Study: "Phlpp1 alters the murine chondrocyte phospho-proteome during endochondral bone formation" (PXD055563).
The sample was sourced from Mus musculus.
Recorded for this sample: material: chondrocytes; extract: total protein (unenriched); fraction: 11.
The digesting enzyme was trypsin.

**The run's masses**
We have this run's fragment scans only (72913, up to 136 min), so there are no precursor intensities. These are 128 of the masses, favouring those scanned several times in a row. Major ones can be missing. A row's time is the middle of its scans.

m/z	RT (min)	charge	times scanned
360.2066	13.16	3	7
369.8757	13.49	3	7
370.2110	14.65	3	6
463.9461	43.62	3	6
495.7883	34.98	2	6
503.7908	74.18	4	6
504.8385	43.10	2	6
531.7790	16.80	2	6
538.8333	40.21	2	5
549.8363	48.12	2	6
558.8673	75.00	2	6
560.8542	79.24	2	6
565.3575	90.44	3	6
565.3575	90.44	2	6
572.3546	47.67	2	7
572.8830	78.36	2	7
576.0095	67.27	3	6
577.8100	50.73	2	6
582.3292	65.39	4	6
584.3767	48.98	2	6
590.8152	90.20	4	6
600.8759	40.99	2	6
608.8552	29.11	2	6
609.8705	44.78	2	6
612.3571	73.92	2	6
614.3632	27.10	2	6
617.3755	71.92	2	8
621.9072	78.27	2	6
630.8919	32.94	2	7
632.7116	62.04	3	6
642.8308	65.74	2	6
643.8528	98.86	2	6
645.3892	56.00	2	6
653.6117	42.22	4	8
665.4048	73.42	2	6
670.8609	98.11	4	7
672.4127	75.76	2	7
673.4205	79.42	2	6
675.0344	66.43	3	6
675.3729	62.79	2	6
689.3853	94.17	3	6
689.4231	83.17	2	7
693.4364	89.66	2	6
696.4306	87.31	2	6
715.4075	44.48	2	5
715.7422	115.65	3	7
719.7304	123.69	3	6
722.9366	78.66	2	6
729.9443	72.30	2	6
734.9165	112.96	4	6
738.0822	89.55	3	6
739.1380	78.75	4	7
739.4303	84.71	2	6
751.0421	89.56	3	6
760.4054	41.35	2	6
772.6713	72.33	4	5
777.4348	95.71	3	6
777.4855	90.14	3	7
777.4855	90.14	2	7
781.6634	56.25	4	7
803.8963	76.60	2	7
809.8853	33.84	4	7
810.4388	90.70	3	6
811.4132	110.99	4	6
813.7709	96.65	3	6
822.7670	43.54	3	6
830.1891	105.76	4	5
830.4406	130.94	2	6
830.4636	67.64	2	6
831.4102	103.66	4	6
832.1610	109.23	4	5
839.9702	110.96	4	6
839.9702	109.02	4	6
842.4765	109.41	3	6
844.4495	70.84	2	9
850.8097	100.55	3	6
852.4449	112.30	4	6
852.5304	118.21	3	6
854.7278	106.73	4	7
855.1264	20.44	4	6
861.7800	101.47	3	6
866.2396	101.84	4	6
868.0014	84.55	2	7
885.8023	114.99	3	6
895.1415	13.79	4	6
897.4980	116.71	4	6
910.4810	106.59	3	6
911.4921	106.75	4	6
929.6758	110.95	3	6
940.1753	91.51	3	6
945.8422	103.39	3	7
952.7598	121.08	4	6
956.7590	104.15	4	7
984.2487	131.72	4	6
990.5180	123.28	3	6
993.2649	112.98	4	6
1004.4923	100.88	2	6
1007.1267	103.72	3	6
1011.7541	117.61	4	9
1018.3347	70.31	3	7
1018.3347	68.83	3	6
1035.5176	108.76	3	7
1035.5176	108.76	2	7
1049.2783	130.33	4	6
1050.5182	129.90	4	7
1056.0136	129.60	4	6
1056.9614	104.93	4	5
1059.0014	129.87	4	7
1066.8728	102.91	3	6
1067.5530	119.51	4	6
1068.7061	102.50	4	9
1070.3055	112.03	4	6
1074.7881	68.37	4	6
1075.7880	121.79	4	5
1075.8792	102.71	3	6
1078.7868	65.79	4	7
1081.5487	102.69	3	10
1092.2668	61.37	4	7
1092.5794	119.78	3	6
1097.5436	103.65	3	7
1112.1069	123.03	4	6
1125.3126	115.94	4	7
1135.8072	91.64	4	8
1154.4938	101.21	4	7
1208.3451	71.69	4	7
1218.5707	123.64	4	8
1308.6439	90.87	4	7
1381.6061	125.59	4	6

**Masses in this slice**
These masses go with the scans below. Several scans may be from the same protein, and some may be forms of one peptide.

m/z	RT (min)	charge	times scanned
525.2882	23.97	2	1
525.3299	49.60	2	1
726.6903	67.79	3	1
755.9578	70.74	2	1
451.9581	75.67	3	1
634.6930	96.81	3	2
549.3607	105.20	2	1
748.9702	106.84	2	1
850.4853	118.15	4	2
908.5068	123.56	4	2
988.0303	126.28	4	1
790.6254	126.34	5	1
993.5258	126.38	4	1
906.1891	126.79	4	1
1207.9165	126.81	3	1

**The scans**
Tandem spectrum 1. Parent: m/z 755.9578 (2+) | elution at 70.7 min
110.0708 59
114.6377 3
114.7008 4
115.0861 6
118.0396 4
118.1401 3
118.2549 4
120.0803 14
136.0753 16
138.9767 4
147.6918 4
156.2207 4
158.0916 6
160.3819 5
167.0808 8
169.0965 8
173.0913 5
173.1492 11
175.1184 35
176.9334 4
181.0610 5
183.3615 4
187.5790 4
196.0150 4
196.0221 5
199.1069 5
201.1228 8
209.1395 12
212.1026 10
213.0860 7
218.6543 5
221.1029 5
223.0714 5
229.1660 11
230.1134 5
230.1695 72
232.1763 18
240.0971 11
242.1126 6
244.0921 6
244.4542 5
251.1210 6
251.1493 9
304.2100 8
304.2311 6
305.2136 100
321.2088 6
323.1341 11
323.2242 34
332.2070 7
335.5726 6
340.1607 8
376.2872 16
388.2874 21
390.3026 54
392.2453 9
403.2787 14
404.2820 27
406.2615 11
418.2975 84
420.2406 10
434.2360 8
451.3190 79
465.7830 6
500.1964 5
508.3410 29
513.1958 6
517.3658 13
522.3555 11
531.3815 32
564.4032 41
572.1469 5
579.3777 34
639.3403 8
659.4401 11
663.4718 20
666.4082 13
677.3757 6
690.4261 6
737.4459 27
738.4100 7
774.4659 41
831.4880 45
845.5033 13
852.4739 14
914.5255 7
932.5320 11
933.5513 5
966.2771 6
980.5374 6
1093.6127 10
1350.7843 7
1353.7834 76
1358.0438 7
Sequences that fit:
* [+304.2071]-ILQDASAGK[+304.2071] [0.99]
From: Platelet-activating factor acetylhydrolase 2, cytoplasmic (Pafah2, Q8VDG7)
Assigned peaks: {"451.3190": "y1 +K[+304.2071]", "508.3410": "y2 +G", "579.3777": "y3 +A", "666.4082": "y4 +S", "737.4459": "y5 +A", "852.4739": "y6 +D", "980.5374": "y7 +Q", "1093.6127": "y8 +L", "418.2975": "b1 +[+304.2071]-I", "531.3815": "b2 +L", "659.4401": "b3 +Q", "774.4659": "b4 +D", "845.5033": "b5 +A", "932.5320": "b6 +S", "914.5255": "b6-18", "390.3026": "a1", "212.1026": "ASA-18 internal", "230.1134": "ASA internal", "305.2136": "intact tag"}

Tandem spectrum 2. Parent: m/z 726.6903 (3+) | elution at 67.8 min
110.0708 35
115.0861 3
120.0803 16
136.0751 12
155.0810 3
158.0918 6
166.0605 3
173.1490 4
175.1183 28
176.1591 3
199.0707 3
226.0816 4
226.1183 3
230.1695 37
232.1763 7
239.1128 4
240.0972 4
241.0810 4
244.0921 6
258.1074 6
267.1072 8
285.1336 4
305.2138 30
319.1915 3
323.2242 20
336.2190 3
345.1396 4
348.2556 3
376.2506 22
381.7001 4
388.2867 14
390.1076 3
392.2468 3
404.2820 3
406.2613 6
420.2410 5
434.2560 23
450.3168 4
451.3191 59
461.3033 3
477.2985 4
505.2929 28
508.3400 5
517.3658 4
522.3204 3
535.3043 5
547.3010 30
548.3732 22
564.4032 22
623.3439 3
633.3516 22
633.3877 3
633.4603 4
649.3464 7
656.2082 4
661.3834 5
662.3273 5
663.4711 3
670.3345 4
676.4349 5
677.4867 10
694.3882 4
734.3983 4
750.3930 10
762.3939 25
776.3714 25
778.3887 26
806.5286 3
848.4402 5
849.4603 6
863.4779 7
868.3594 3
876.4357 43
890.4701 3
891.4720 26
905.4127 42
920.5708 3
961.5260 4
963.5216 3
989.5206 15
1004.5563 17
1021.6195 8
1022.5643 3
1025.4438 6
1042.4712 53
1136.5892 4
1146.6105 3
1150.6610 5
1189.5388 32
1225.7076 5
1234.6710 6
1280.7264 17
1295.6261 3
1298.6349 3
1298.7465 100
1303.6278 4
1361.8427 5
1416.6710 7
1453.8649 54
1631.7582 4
Sequences that fit:
* [+304.2071]-AEQENLFHENDC[+57.0215]IVR [0.99]
From: Partitioning defective 3 homolog (Pard3, Q99NH2)
Assigned peaks: {"175.1183": "y1 +R", "547.3010": "y4 +C[+57.0215]IV", "662.3273": "y5 +D", "776.3714": "y6 +N", "905.4127": "y7 +E", "1042.4712": "y8 +H", "1189.5388": "y9 +F", "1416.6710": "y11 +NL", "376.2506": "b1 +[+304.2071]-A", "505.2929": "b2 +E", "633.3516": "b3 +Q", "762.3939": "b4 +E", "876.4357": "b5 +N", "989.5206": "b6 +L", "1136.5892": "b7 +F", "1631.7582": "b11", "158.0918": "y1-17", "1025.4438": "y8-17", "348.2556": "a1", "477.2985": "a2", "734.3983": "a4", "848.4402": "a5", "961.5260": "a6", "390.1076": "NDC[+57.0215] internal", "110.0708": "imm H", "120.0803": "imm F", "305.2138": "intact tag"}

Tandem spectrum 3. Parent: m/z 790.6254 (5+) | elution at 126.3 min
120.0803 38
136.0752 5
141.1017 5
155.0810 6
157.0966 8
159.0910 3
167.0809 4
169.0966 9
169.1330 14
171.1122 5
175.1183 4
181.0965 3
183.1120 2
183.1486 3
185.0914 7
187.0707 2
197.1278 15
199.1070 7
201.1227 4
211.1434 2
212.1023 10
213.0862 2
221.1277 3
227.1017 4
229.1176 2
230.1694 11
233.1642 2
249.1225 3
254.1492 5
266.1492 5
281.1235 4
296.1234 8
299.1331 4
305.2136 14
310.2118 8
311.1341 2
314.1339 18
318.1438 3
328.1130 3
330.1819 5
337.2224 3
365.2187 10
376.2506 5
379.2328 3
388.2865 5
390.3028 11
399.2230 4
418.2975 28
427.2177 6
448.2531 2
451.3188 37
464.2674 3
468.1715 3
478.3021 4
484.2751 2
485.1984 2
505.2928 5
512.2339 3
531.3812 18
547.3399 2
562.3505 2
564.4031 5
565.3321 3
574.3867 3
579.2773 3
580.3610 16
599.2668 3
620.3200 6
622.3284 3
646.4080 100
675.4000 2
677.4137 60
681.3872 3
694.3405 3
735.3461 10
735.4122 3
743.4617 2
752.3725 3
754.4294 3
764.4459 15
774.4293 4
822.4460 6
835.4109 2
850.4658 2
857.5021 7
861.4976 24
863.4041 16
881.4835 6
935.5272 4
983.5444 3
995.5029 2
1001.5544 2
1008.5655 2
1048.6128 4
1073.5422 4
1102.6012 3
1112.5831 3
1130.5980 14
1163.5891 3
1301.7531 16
Sequences that fit:
* [+304.2071]-ILDPNSGEPAPVLSSPTPTDLSTFLSFPSPEK[+304.2071] [0.90]
From: Ran GTPase-activating protein 1 (Rangap1, P46061)
Assigned peaks: {"451.3188": "y1 +K[+304.2071]", "580.3610": "y2 +E", "677.4137": "y3 +P", "764.4459": "y4 +S", "861.4976": "y5 +P", "1008.5655": "y6 +F", "418.2975": "b1 +[+304.2071]-I", "531.3812": "b2 +L", "646.4080": "b3 +D", "743.4617": "b4 +P", "857.5021": "b5 +N", "1001.5544": "b7 +SG", "1130.5980": "b8 +E", "562.3505": "y2-18", "983.5444": "b7-18", "1112.5831": "b8-18", "390.3028": "a1", "1102.6012": "a8", "141.1017": "PA-28 internal", "157.0966": "SP-28 internal", "167.0809": "SP-18 internal", "169.0966": "PA internal", "169.1330": "PV-28 internal", "171.1122": "PT-28 internal", "181.0965": "PT-18 internal", "183.1120": "LS-18 internal", "185.0914": "SP internal", "187.0707": "GE internal", "197.1278": "PV internal", "199.1070": "PT internal", "201.1227": "LS internal", "212.1023": "PN internal", "213.0862": "DP internal", "221.1277": "TF-28 internal", "227.1017": "EP internal", "229.1176": "LD internal", "249.1225": "TF internal", "266.1492": "PAP internal", "281.1235": "PNS-18 internal", "296.1234": "PTD-18 internal", "299.1331": "PNS internal", "310.2118": "PVL internal", "314.1339": "PTD internal", "365.2187": "PAPV internal", "427.2177": "PTDL internal", "478.3021": "PAPVL internal", "484.2751": "PVLSS internal", "485.1984": "PNSGE internal", "512.2339": "PTPTD internal", "565.3321": "PAPVLS internal", "120.0803": "imm F", "305.2136": "intact tag"}

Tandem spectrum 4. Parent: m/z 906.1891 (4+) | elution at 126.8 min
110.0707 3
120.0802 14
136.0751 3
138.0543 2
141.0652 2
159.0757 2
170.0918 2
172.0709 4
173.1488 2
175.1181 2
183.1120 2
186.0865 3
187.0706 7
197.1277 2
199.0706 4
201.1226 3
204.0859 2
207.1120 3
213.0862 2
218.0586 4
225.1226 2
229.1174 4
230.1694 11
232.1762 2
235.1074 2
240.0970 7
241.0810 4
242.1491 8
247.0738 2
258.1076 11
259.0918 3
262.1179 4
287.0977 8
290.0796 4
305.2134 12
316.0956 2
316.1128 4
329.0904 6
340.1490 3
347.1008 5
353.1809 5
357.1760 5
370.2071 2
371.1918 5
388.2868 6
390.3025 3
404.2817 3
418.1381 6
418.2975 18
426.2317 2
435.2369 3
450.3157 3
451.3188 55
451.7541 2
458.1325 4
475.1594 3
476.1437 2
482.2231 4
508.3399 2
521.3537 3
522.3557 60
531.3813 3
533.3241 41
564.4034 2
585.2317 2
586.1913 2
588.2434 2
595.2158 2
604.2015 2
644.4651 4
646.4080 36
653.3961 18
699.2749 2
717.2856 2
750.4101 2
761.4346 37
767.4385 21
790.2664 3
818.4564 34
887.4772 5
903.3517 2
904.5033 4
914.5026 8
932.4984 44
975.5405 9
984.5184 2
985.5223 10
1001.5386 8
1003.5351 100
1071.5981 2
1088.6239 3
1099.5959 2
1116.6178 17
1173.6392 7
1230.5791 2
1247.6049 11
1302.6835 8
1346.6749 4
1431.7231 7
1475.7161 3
Sequences that fit:
* [+304.2071]-LDLN[+0.9840]GNALGEEGC[+57.0215]EQLQEVMDSFNMAK[+304.2071] [0.99]
From: Ran GTPase-activating protein 1 (Rangap1, P46061)
Assigned peaks: {"451.3188": "y1 +K[+304.2071]", "522.3557": "y2 +A", "653.3961": "y3 +M", "767.4385": "y4 +N", "914.5026": "y5 +F", "1001.5386": "y6 +S", "1247.6049": "y8 +MD", "1346.6749": "y9 +V", "1475.7161": "y10 +E", "418.2975": "b1 +[+304.2071]-L", "533.3241": "b2 +D", "646.4080": "b3 +L", "761.4346": "b4 +N[+0.9840]", "818.4564": "b5 +G", "932.4984": "b6 +N", "1003.5351": "b7 +A", "1116.6178": "b8 +L", "1173.6392": "b9 +G", "1302.6835": "b10 +E", "1431.7231": "b11 +E", "750.4101": "y4-17", "984.5184": "y6-17", "1230.5791": "y8-17", "985.5223": "b7-18", "1099.5959": "b8-17", "390.3025": "a1", "904.5033": "a6", "975.5405": "a7", "1088.6239": "a8", "159.0757": "GE-28 internal", "172.0709": "GN internal", "186.0865": "NA internal", "187.0706": "GE internal", "201.1226": "DL-28 internal", "207.1120": "SF-28 internal", "218.0586": "GC[+57.0215] internal", "229.1174": "DL internal", "235.1074": "SF internal", "240.0970": "EQ-18 internal", "241.0810": "EE-18 internal", "242.1491": "QL internal", "247.0738": "MD internal", "258.1076": "EQ internal", "259.0918": "EE internal", "262.1179": "FN internal", "287.0977": "N[+0.9840]GN internal", "290.0796": "C[+57.0215]E internal", "316.1128": "GEE internal", "329.0904": "EGC[+57.0215]-18 internal", "347.1008": "EGC[+57.0215] internal", "353.1809": "EQL-18 internal", "357.1760": "QEV internal", "370.2071": "QLQ internal", "371.1918": "EQL internal", "418.1381": "C[+57.0215]EQ internal", "475.1594": "GC[+57.0215]EQ internal", "476.1437": "EEGC[+57.0215] internal", "120.0802": "imm F", "305.2134": "intact tag"}

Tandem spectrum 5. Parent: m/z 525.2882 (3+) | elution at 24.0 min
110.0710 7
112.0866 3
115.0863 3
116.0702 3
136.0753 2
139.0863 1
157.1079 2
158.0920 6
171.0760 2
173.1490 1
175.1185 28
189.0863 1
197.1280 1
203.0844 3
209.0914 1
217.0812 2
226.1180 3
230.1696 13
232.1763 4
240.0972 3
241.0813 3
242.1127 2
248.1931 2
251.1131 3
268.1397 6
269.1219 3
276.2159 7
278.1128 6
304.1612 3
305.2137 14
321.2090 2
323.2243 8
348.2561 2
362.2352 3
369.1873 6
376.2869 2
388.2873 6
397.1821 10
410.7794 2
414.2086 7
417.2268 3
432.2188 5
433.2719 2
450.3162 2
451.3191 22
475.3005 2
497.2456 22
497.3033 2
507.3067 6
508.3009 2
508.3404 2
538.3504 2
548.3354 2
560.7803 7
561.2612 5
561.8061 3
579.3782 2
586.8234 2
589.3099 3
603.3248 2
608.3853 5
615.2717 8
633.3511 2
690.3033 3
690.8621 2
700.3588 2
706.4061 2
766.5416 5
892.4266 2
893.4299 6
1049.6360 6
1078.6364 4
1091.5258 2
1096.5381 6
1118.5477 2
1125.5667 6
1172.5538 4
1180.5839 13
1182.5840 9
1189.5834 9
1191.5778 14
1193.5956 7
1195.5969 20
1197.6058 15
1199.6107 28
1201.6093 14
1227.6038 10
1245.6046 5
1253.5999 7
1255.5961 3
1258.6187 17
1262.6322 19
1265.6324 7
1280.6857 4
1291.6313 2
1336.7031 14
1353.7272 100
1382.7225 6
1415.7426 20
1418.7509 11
Sequences that fit:
* [+304.2071]-M[+15.9949]K[+304.2071]EEQER [0.90]
From: Partitioning defective 3 homolog (Pard3, Q99NH2) (or a close relative)
Assigned peaks: {"175.1185": "y1 +R", "304.1612": "y2 +E", "432.2188": "y3 +Q", "561.2612": "y4 +E", "690.3033": "y5 +E", "561.8061": "y6^2 +K[+304.2071]", "157.1079": "y1-18", "158.0920": "y1-17", "414.2086": "y3-18", "1078.6364": "b4-64", "112.0866": "imm R-17", "305.2137": "intact tag"}

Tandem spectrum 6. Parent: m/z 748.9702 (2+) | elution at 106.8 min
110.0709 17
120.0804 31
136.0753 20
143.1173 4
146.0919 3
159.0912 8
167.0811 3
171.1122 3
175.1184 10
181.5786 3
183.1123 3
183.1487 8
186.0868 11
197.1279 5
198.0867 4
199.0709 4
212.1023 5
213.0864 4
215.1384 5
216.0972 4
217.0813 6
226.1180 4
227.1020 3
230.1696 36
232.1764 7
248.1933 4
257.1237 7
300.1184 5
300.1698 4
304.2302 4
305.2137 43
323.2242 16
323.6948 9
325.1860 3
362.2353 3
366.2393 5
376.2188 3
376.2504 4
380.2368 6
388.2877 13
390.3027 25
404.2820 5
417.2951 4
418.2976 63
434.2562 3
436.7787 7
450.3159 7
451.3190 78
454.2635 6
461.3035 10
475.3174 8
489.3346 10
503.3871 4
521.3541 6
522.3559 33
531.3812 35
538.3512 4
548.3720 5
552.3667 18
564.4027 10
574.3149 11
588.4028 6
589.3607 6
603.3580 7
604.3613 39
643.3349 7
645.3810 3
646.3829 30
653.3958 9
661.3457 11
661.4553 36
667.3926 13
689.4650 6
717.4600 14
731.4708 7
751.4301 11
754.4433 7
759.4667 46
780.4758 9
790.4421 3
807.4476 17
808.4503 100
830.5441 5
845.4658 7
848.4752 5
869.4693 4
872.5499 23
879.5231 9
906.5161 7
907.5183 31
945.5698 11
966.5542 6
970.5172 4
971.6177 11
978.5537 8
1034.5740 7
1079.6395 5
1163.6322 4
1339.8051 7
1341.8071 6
Sequences that fit:
* [+304.2071]-LLWIDTK[+304.2071] [0.99]
From: Mitochondrial proton/calcium exchanger protein (Letm1, Q9Z2I0) (or a close relative)
Assigned peaks: {"451.3190": "y1 +K[+304.2071]", "552.3667": "y2 +T", "667.3926": "y3 +D", "780.4758": "y4 +I", "966.5542": "y5 +W", "1079.6395": "y6 +L", "418.2976": "b1 +[+304.2071]-L", "531.3812": "b2 +L", "717.4600": "b3 +W", "830.5441": "b4 +I", "945.5698": "b5 +D", "390.3027": "a1", "503.3871": "a2", "689.4650": "a3", "159.0912": "imm W", "305.2137": "intact tag"}
Another precursor seems to contribute: [+304.2071]-LADFGVAGQLTDTMAK[+304.2071], 3+, precursor 749.42. Ions: b2 489.3346, y2 522.3559, b3 604.3613, y3 653.3958, b4 751.4301, y4 754.4433, b5 808.4503, y5 869.4693, b6 907.5183, y6 970.5172, b7 978.5537, b9 1163.6322

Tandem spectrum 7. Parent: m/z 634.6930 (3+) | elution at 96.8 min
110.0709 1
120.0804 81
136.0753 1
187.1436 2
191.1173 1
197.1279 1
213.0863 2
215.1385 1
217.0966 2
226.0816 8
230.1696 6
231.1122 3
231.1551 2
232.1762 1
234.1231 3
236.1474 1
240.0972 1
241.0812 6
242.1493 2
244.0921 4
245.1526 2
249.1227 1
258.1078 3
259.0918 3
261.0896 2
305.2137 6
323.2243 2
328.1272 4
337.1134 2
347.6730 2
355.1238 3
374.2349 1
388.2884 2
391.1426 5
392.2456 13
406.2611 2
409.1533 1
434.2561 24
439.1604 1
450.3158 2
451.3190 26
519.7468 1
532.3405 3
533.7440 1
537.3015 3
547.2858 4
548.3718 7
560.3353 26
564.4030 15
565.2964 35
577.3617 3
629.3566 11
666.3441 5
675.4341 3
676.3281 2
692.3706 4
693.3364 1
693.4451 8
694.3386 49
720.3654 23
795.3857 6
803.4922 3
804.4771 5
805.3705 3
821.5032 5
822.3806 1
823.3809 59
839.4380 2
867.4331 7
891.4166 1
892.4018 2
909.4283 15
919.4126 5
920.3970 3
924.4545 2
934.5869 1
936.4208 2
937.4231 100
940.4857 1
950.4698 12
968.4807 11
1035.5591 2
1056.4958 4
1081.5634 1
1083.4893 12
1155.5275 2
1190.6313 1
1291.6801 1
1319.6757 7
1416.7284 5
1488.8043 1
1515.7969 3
Sequences that fit:
* [+304.2071]-SPAC[+57.0215]FTLQELK[+304.2071] [0.99]
From: Ran GTPase-activating protein 1 (Rangap1, P46061)
Assigned peaks: {"451.3190": "y1 +K[+304.2071]", "564.4030": "y2 +L", "693.4451": "y3 +E", "821.5032": "y4 +Q", "934.5869": "y5 +L", "392.2456": "b1 +[+304.2071]-S", "560.3353": "b3 +PA", "720.3654": "b4 +C[+57.0215]", "867.4331": "b5 +F", "968.4807": "b6 +T", "1081.5634": "b7 +L", "675.4341": "y3-18", "803.4922": "y4-18", "804.4771": "y4-17", "950.4698": "b6-18", "532.3405": "a3", "692.3706": "a4", "839.4380": "a5", "940.4857": "a6", "391.1426": "C[+57.0215]FT-18 internal", "409.1533": "C[+57.0215]FT internal", "120.0804": "imm F", "305.2137": "intact tag"}

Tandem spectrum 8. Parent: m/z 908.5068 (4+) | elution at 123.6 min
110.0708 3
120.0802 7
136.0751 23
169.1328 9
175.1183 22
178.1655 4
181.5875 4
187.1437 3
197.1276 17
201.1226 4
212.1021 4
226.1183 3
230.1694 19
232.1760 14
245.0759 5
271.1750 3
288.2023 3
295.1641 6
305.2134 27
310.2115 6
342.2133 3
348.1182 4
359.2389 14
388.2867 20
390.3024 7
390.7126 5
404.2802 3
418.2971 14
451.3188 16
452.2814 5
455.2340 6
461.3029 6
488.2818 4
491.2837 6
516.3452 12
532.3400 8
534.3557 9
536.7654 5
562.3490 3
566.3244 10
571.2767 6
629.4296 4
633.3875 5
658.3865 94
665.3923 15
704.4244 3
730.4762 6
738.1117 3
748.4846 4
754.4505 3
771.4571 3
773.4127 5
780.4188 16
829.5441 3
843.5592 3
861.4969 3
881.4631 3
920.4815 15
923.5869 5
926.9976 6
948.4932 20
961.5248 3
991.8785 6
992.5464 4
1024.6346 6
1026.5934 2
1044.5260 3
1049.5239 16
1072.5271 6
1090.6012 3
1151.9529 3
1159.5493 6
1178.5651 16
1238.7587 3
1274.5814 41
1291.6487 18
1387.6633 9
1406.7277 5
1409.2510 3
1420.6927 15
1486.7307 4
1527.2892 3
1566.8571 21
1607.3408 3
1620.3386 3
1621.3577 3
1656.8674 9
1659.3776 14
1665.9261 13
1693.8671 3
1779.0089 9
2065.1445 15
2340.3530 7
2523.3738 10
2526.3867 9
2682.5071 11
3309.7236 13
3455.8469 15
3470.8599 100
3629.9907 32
Sequences that fit:
* [+304.2071]-LNTAEDAK[+304.2071]DVIK[+304.2071]EIEEFDGLEALR [0.99]
From: Ran GTPase-activating protein 1 (Rangap1, P46061)
Assigned peaks: {"175.1183": "y1 +R", "288.2023": "y2 +L", "359.2389": "y3 +A", "488.2818": "y4 +E", "658.3865": "y6 +GL", "773.4127": "y7 +D", "920.4815": "y8 +F", "1049.5239": "y9 +E", "1178.5651": "y10 +E", "1291.6487": "y11 +I", "1420.6927": "y12 +E", "926.9976": "y13^2 +K[+304.2071]", "2065.1445": "y15 +VI", "418.2971": "b1 +[+304.2071]-L", "532.3400": "b2 +N", "633.3875": "b3 +T", "704.4244": "b4 +A", "948.4932": "b6 +ED", "1566.8571": "b9 +AK[+304.2071]D", "1665.9261": "b10 +V", "1779.0089": "b11 +I", "2340.3530": "b13 +K[+304.2071]E", "861.4969": "b15^3 +IE", "991.8785": "b18^3 +EFD", "271.1750": "y2-17", "342.2133": "y3-17", "390.3024": "a1", "120.0802": "imm F", "305.2134": "intact tag"}

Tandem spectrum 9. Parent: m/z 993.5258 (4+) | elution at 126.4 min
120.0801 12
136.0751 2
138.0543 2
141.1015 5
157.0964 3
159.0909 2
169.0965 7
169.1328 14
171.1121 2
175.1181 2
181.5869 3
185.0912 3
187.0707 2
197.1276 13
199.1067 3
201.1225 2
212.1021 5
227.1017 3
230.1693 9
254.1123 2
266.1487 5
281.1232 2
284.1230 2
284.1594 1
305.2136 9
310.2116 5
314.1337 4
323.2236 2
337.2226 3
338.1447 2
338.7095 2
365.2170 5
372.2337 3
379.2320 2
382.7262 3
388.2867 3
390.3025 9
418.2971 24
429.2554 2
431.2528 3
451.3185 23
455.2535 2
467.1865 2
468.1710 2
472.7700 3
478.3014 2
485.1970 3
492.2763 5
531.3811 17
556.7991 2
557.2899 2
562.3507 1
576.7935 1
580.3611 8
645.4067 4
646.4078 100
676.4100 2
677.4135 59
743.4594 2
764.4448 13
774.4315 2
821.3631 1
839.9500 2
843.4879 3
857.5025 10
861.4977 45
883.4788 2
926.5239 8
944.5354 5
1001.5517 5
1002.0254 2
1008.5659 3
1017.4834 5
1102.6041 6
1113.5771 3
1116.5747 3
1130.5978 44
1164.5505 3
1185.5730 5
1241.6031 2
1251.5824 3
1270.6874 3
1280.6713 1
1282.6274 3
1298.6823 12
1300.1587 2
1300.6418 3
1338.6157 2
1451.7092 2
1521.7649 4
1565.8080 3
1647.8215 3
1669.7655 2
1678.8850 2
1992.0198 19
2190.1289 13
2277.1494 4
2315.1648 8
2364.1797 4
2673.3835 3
Sequences that fit: unidentified

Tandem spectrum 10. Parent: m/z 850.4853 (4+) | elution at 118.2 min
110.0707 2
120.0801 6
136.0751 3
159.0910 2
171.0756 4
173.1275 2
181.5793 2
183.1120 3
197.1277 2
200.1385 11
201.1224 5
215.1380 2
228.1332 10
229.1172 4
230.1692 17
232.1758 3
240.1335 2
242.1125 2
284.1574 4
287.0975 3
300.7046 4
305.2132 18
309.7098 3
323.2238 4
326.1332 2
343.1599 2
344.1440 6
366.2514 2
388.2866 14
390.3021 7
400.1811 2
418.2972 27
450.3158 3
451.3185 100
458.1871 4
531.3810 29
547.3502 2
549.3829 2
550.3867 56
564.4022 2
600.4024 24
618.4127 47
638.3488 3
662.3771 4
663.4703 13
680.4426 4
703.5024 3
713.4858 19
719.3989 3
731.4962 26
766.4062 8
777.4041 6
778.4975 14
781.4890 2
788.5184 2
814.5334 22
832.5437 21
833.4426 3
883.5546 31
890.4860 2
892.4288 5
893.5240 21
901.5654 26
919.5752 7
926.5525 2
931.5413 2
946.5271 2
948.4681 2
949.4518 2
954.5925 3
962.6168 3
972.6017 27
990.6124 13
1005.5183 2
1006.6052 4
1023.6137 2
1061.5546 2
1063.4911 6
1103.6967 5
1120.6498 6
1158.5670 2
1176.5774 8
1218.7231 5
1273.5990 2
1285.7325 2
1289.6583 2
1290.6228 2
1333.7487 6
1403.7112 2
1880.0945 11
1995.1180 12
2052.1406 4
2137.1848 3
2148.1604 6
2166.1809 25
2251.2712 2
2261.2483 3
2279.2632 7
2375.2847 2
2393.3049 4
Sequences that fit:
* [+304.2071]-LISLTSALDDNK[+304.2071]DGNINIDDLVK[+304.2071] [0.99]
From: Mitochondrial proton/calcium exchanger protein (Letm1, Q9Z2I0)
Assigned peaks: {"451.3185": "y1 +K[+304.2071]", "550.3867": "y2 +V", "663.4703": "y3 +L", "778.4975": "y4 +D", "893.5240": "y5 +D", "1006.6052": "y6 +I", "1120.6498": "y7 +N", "418.2972": "b1 +[+304.2071]-L", "531.3810": "b2 +I", "618.4127": "b3 +S", "731.4962": "b4 +L", "832.5437": "b5 +T", "919.5752": "b6 +S", "990.6124": "b7 +A", "1103.6967": "b8 +L", "1218.7231": "b9 +D", "1333.7487": "b10 +D", "1880.0945": "b12 +NK[+304.2071]", "1995.1180": "b13 +D", "2052.1406": "b14 +G", "2166.1809": "b15 +N", "2279.2632": "b16 +I", "2393.3049": "b17 +N", "600.4024": "b3-18", "713.4858": "b4-18", "814.5334": "b5-18", "901.5654": "b6-18", "972.6017": "b7-18", "931.5413": "b12-18^2", "2148.1604": "b15-18", "2261.2483": "b16-18", "2375.2847": "b17-18", "390.3021": "a1", "703.5024": "a4", "962.6168": "a7", "2251.2712": "a16", "173.1275": "IS-28 internal", "183.1120": "IS-18 internal", "197.1277": "LT-18 internal", "200.1385": "NI-28 internal", "201.1224": "IS internal", "215.1380": "LT internal", "228.1332": "NI internal", "229.1172": "LD internal", "287.0975": "DGN internal", "343.1599": "NID internal", "344.1440": "LDD internal", "400.1811": "DGNI internal", "458.1871": "LDDN internal", "547.3502": "NK[+304.2071] internal", "662.3771": "DNK[+304.2071] internal", "719.3989": "NK[+304.2071]DG internal", "777.4041": "DDNK[+304.2071] internal", "305.2132": "intact tag"}
Another precursor seems to contribute: [+304.2071]-M[+15.9949]SVQPTVSLGGFEITPPVVLR, 3+, precursor 849.81. Ions: b3 638.3488, y6 680.4426, b4 766.4062, y7 781.4890, y9 1023.6137

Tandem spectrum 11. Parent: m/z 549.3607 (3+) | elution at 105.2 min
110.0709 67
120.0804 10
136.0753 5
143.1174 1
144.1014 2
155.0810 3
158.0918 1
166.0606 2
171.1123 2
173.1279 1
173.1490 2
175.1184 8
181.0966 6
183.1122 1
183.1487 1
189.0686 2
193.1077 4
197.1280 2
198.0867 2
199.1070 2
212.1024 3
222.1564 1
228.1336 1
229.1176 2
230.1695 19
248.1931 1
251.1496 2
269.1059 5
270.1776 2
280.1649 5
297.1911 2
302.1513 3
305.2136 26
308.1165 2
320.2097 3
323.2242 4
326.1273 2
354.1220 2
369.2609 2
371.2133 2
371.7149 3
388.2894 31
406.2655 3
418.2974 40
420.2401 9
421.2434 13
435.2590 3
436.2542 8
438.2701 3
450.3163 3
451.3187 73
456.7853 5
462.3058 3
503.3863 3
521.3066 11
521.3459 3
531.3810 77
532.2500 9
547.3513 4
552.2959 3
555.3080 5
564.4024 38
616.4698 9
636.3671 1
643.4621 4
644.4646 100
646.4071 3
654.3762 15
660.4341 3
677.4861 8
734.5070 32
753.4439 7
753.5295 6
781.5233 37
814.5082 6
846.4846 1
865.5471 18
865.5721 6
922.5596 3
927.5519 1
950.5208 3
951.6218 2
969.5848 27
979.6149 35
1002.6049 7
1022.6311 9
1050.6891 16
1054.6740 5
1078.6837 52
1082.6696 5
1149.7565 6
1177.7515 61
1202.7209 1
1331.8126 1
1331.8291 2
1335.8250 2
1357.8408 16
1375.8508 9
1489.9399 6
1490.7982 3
Sequences that fit:
* [+304.2071]-LLIHMGLLK[+304.2071] [0.99]
From: Ran GTPase-activating protein 1 (Rangap1, P46061)
Assigned peaks: {"451.3187": "y1 +K[+304.2071]", "564.4024": "y2 +L", "677.4861": "y3 +L", "734.5070": "y4 +G", "865.5471": "y5 +M", "1002.6049": "y6 +H", "418.2974": "b1 +[+304.2071]-L", "531.3810": "b2 +L", "644.4646": "b3 +I", "781.5233": "b4 +H", "456.7853": "b5^2 +M", "969.5848": "b6 +G", "1082.6696": "b7 +L", "1177.7515": "b8-18", "503.3863": "a2", "616.4698": "a3", "753.5295": "a4", "1054.6740": "a7", "143.1174": "GL-28 internal", "171.1123": "GL internal", "189.0686": "MG internal", "251.1496": "IH internal", "269.1059": "HM internal", "302.1513": "MGL internal", "326.1273": "HMG internal", "110.0709": "imm H", "305.2136": "intact tag"}

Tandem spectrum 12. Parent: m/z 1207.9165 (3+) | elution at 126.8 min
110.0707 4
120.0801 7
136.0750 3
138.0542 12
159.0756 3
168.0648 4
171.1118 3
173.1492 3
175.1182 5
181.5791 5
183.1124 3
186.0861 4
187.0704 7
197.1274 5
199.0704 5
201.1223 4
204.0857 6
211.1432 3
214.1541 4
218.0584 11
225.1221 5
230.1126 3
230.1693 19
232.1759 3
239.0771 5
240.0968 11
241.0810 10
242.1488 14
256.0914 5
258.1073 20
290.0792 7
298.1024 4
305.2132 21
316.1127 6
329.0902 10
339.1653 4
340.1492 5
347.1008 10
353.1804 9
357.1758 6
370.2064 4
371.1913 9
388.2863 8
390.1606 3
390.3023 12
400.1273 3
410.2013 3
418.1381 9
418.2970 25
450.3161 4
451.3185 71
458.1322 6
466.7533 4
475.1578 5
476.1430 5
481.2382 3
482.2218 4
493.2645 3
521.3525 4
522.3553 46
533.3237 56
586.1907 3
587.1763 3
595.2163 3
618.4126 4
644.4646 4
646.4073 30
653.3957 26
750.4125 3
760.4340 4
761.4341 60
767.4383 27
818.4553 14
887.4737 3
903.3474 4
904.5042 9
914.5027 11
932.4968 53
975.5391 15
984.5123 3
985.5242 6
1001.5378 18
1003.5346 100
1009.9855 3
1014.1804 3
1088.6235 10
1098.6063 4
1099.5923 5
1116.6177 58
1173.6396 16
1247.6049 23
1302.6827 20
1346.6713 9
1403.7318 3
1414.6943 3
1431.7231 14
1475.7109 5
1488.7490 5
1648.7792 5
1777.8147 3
Same neutral mass as scan 4, in a different charge state and at about the same time. Shared peaks include scan 4's y2, y3, y4, y5, y6, y8, y9 and y10.
Sequences that fit:
* [+304.2071]-LDLN[+0.9840]GNALGEEGC[+57.0215]EQLQEVMDSFNMAK[+304.2071] [0.99]
From: Ran GTPase-activating protein 1 (Rangap1, P46061)
Assigned peaks: {"451.3185": "y1 +K[+304.2071]", "522.3553": "y2 +A", "653.3957": "y3 +M", "767.4383": "y4 +N", "914.5027": "y5 +F", "1001.5378": "y6 +S", "1247.6049": "y8 +MD", "1346.6713": "y9 +V", "1475.7109": "y10 +E", "418.2970": "b1 +[+304.2071]-L", "533.3237": "b2 +D", "646.4073": "b3 +L", "761.4341": "b4 +N[+0.9840]", "818.4553": "b5 +G", "932.4968": "b6 +N", "1003.5346": "b7 +A", "1116.6177": "b8 +L", "1173.6396": "b9 +G", "1302.6827": "b10 +E", "1431.7231": "b11 +E", "1488.7490": "b12 +G", "1648.7792": "b13 +C[+57.0215]", "1777.8147": "b14 +E", "750.4125": "y4-17", "984.5123": "y6-17", "985.5242": "b7-18", "1098.6063": "b8-18", "1099.5923": "b8-17", "1414.6943": "b11-17", "390.3023": "a1", "618.4126": "a3", "904.5042": "a6", "975.5391": "a7", "1088.6235": "a8", "1403.7318": "a11", "159.0756": "GE-28 internal", "171.1118": "LG internal", "186.0861": "NA internal", "187.0704": "GE internal", "214.1541": "QL-28 internal", "218.0584": "GC[+57.0215] internal", "230.1126": "EQ-28 internal", "240.0968": "EQ-18 internal", "242.1488": "QL internal", "258.1073": "EQ internal", "290.0792": "C[+57.0215]E internal", "298.1024": "GEE-18 internal", "316.1127": "GEE internal", "329.0902": "EGC[+57.0215]-18 internal", "339.1653": "QEV-18 internal", "347.1008": "EGC[+57.0215] internal", "353.1804": "EQL-18 internal", "357.1758": "QEV internal", "370.2064": "QLQ internal", "371.1913": "EQL internal", "400.1273": "C[+57.0215]EQ-18 internal", "418.1381": "C[+57.0215]EQ internal", "475.1578": "GC[+57.0215]EQ internal", "476.1430": "EEGC[+57.0215] internal", "120.0801": "imm F", "305.2132": "intact tag"}

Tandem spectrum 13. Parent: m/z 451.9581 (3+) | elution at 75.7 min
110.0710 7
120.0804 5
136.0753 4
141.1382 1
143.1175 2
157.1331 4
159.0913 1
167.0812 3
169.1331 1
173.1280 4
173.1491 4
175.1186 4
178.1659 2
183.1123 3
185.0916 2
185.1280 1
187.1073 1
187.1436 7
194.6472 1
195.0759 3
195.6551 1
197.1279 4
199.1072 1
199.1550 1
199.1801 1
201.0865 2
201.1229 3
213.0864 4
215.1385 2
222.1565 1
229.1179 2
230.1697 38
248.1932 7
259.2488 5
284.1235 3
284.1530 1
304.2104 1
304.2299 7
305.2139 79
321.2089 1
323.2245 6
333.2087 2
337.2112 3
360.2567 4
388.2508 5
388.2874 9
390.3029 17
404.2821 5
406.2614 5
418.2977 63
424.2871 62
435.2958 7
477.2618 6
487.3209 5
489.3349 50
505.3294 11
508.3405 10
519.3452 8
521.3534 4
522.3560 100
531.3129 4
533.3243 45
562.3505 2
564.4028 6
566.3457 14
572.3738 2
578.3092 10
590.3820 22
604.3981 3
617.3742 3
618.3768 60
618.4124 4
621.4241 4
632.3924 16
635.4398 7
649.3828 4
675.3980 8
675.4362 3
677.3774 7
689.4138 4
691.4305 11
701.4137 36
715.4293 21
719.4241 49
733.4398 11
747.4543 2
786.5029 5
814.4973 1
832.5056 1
Sequences that fit:
* [+304.2071]-LAETLAK[+304.2071] [0.55]
* [+304.2071]-IDVTVAK[+304.2071] [0.30]
* another sequence or form [0.15]
More than one peptide fits the precursor and some of the fragments.
From: Ran GTPase-activating protein 1 (Rangap1, P46061), if the peptide is right
Assigned peaks, taking the likeliest candidate: {"522.3560": "y2 +AK[+304.2071]", "635.4398": "y3 +L", "418.2977": "b1 +[+304.2071]-L", "489.3349": "b2 +A", "618.3768": "b3 +E", "719.4241": "b4 +T", "832.5056": "b5 +L", "505.3294": "y2-17", "618.4124": "y3-17", "701.4137": "b4-18", "814.4973": "b5-18", "390.3029": "a1", "590.3820": "a3", "691.4305": "a4", "157.1331": "LA-28 internal", "185.1280": "LA internal", "187.1436": "TL-28 internal", "197.1279": "TL-18 internal", "201.0865": "AE internal", "215.1385": "TL internal", "305.2139": "intact tag"}

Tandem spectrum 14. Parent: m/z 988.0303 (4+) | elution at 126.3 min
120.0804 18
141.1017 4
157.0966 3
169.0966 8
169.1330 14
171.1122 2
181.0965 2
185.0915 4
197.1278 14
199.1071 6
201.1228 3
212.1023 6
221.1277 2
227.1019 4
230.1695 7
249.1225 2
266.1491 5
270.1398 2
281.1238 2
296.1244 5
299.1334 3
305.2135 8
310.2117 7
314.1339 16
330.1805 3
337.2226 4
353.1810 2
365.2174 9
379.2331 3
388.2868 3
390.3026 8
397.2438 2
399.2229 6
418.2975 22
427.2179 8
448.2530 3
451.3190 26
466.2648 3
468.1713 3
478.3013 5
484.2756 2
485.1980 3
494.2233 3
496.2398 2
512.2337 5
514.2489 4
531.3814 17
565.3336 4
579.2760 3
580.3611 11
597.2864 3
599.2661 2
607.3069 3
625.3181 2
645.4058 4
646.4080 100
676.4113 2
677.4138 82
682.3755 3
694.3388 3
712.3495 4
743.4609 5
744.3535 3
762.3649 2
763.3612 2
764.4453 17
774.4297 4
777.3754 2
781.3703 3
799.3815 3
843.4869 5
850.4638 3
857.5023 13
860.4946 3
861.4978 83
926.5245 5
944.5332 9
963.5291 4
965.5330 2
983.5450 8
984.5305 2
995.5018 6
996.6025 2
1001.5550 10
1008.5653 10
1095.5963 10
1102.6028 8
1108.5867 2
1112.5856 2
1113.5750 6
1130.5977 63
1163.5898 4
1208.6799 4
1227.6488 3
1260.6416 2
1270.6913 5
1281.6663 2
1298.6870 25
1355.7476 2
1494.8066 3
The same neutral mass as scan 3, at another charge and at about the same time. Shared peaks include that scan's b7, b8, y1, y2, y3, y4, y5 and y6.
Sequences that fit:
* [+304.2071]-ILDPNSGEPAPVLSSPTPTDLSTFLSFPSPEK[+304.2071] [0.99]
From: Ran GTPase-activating protein 1 (Rangap1, P46061)
Assigned peaks: {"451.3190": "y1 +K[+304.2071]", "580.3611": "y2 +E", "677.4138": "y3 +P", "764.4453": "y4 +S", "861.4978": "y5 +P", "1008.5653": "y6 +F", "1095.5963": "y7 +S", "1208.6799": "y8 +L", "1355.7476": "y9 +F", "418.2975": "b1 +[+304.2071]-I", "531.3814": "b2 +L", "646.4080": "b3 +D", "743.4609": "b4 +P", "857.5023": "b5 +N", "944.5332": "b6 +S", "1001.5550": "b7 +G", "1130.5977": "b8 +E", "1227.6488": "b9 +P", "1298.6870": "b10 +A", "1494.8066": "b12 +PV", "843.4869": "y5-18", "926.5245": "b6-18", "984.5305": "b7-17", "1112.5856": "b8-18", "1113.5750": "b8-17", "1281.6663": "b10-17", "390.3026": "a1", "1102.6028": "a8", "1270.6913": "a10", "141.1017": "PA-28 internal", "157.0966": "SP-28 internal", "169.0966": "PA internal", "169.1330": "PV-28 internal", "171.1122": "PT-28 internal", "181.0965": "PT-18 internal", "185.0915": "SP internal", "197.1278": "PV internal", "199.1071": "PT internal", "201.1228": "LS internal", "212.1023": "PN internal", "221.1277": "TF-28 internal", "227.1019": "EP internal", "249.1225": "TF internal", "266.1491": "PAP internal", "281.1238": "PNS-18 internal", "296.1244": "PTD-18 internal", "299.1334": "PNS internal", "310.2117": "PVL internal", "314.1339": "PTD internal", "365.2174": "PAPV internal", "397.2438": "PVLS internal", "427.2179": "PTDL internal", "478.3013": "PAPVL internal", "484.2756": "PVLSS internal", "485.1980": "PNSGE internal", "512.2337": "PTPTD internal", "514.2489": "PTDLS internal", "565.3336": "PAPVLS internal", "625.3181": "PTPTDL internal", "120.0804": "imm F", "305.2135": "intact tag"}

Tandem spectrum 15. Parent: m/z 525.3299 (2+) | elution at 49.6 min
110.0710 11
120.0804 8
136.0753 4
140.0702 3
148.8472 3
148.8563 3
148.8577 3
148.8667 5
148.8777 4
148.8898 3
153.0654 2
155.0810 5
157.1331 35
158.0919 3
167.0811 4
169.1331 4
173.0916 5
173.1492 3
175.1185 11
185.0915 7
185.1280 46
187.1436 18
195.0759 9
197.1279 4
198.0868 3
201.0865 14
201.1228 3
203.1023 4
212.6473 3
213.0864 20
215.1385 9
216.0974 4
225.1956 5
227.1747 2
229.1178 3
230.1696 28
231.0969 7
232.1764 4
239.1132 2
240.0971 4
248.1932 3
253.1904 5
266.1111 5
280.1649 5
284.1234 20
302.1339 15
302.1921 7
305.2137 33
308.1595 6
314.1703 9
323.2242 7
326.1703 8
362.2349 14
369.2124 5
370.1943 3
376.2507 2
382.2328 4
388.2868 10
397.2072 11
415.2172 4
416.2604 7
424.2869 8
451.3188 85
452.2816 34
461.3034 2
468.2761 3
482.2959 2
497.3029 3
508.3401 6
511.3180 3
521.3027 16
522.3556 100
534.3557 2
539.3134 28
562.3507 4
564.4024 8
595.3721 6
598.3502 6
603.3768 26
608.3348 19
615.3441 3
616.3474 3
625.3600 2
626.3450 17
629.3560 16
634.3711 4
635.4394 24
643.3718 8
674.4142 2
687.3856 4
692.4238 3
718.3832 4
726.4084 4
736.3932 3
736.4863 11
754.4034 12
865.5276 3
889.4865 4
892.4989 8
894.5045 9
Sequences that fit:
* LAETLAK[+304.2071] [0.95]
From: Ran GTPase-activating protein 1 (Rangap1, P46061)
Assigned peaks: {"451.3188": "y1 +K[+304.2071]", "522.3556": "y2 +A", "635.4394": "y3 +L", "736.4863": "y4 +T", "865.5276": "y5 +E", "185.1280": "b2 +LA", "314.1703": "b3 +E", "415.2172": "b4 +T", "397.2072": "b4-18", "157.1331": "a2", "284.1234": "AET-18 internal", "302.1339": "AET internal", "305.2137": "intact tag"}

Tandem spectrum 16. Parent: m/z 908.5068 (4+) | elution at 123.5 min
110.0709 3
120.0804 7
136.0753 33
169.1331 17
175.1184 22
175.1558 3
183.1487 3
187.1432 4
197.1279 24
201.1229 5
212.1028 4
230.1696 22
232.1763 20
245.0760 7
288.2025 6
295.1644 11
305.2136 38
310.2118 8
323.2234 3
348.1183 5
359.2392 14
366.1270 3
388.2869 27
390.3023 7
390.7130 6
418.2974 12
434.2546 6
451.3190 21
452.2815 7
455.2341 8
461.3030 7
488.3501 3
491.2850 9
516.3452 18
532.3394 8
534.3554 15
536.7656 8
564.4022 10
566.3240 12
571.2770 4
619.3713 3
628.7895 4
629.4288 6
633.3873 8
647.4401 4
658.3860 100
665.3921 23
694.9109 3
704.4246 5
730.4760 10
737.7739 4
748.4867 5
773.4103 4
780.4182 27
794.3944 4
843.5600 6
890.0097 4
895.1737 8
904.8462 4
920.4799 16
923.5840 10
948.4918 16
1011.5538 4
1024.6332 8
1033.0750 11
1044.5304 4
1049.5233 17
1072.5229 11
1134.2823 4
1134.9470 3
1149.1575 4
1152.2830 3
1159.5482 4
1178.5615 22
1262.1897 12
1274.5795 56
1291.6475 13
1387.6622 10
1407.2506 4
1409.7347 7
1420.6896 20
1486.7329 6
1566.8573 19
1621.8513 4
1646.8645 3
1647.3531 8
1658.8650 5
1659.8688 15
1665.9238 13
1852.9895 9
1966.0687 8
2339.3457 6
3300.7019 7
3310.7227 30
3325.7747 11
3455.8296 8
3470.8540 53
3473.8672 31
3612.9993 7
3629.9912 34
The same precursor as scan 8 and at about the same time. The peaks in common include that scan's y3, y6, y7, y8, y9, y10, y11 and y12.
Sequences that fit:
* [+304.2071]-LNTAEDAK[+304.2071]DVIK[+304.2071]EIEEFDGLEALR [0.99]
From: Ran GTPase-activating protein 1 (Rangap1, P46061)
Assigned peaks: {"175.1184": "y1 +R", "288.2025": "y2 +L", "359.2392": "y3 +A", "658.3860": "y6 +GLE", "773.4103": "y7 +D", "920.4799": "y8 +F", "1049.5233": "y9 +E", "1178.5615": "y10 +E", "1291.6475": "y11 +I", "1420.6896": "y12 +E", "1852.9895": "y13 +K[+304.2071]", "1966.0687": "y14 +I", "1033.0750": "y15^2 +V", "895.1737": "y18^3 +AK[+304.2071]D", "418.2974": "b1 +[+304.2071]-L", "532.3394": "b2 +N", "633.3873": "b3 +T", "704.4246": "b4 +A", "948.4918": "b6 +ED", "1566.8573": "b9 +AK[+304.2071]D", "1665.9238": "b10 +V", "890.0097": "b11^2 +I", "737.7739": "b12^3 +K[+304.2071]", "3325.7747": "b22-18", "390.3023": "a1", "619.3713": "DAK[+304.2071] internal", "120.0804": "imm F", "305.2136": "intact tag"}

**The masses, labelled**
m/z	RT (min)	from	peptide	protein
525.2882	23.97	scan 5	[+304.2071]-M[+15.9949]K[+304.2071]EEQER	Pard3 (or a close relative)
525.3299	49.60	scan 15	LAETLAK[+304.2071]	Rangap1
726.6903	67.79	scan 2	[+304.2071]-AEQENLFHENDC[+57.0215]IVR	Pard3
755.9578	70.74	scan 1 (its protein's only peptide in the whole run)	[+304.2071]-ILQDASAGK[+304.2071]	Pafah2 (rests on one peptide)
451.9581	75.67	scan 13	[+304.2071]-LAETLAK[+304.2071] (uncertain)	Rangap1, if the peptide is right
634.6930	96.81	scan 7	[+304.2071]-SPAC[+57.0215]FTLQELK[+304.2071]	Rangap1
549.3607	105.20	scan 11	[+304.2071]-LLIHMGLLK[+304.2071]	Rangap1
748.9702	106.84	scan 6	[+304.2071]-LLWIDTK[+304.2071]	Letm1 (or a close relative)
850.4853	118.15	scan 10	[+304.2071]-LISLTSALDDNK[+304.2071]DGNINIDDLVK[+304.2071]	Letm1
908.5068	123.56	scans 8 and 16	[+304.2071]-LNTAEDAK[+304.2071]DVIK[+304.2071]EIEEFDGLEALR	Rangap1
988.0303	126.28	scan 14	[+304.2071]-ILDPNSGEPAPVLSSPTPTDLSTFLSFPSPEK[+304.2071]	Rangap1
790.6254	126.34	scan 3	[+304.2071]-ILDPNSGEPAPVLSSPTPTDLSTFLSFPSPEK[+304.2071]	Rangap1
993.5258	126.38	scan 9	no label	-
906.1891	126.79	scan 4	[+304.2071]-LDLN[+0.9840]GNALGEEGC[+57.0215]EQLQEVMDSFNMAK[+304.2071]	Rangap1
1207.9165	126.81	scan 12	[+304.2071]-LDLN[+0.9840]GNALGEEGC[+57.0215]EQLQEVMDSFNMAK[+304.2071]	Rangap1

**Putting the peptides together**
- Scans 2 and 5: 2 peptides of Partitioning defective 3 homolog (Pard3, Q99NH2). These scans cover residues 312-326 and 1052-1058 of its 1333 residues. 1 of the peptides could also come from a close relative.
- Scans 3, 4, 7, 8, 11, 12, 14, 15 and 16: 6 peptides of Ran GTPase-activating protein 1 (Rangap1, P46061). These scans cover residues 9-15, 32-55, 138-148, 326-352, 416-447 and 518-526 of its 589 residues. Scan 13 may belong here too.
- Scans 6 and 10: 2 peptides of Mitochondrial proton/calcium exchanger protein (Letm1, Q9Z2I0). These scans cover residues 169-175 and 667-689 of its 738 residues. 1 of the peptides could also come from a close relative.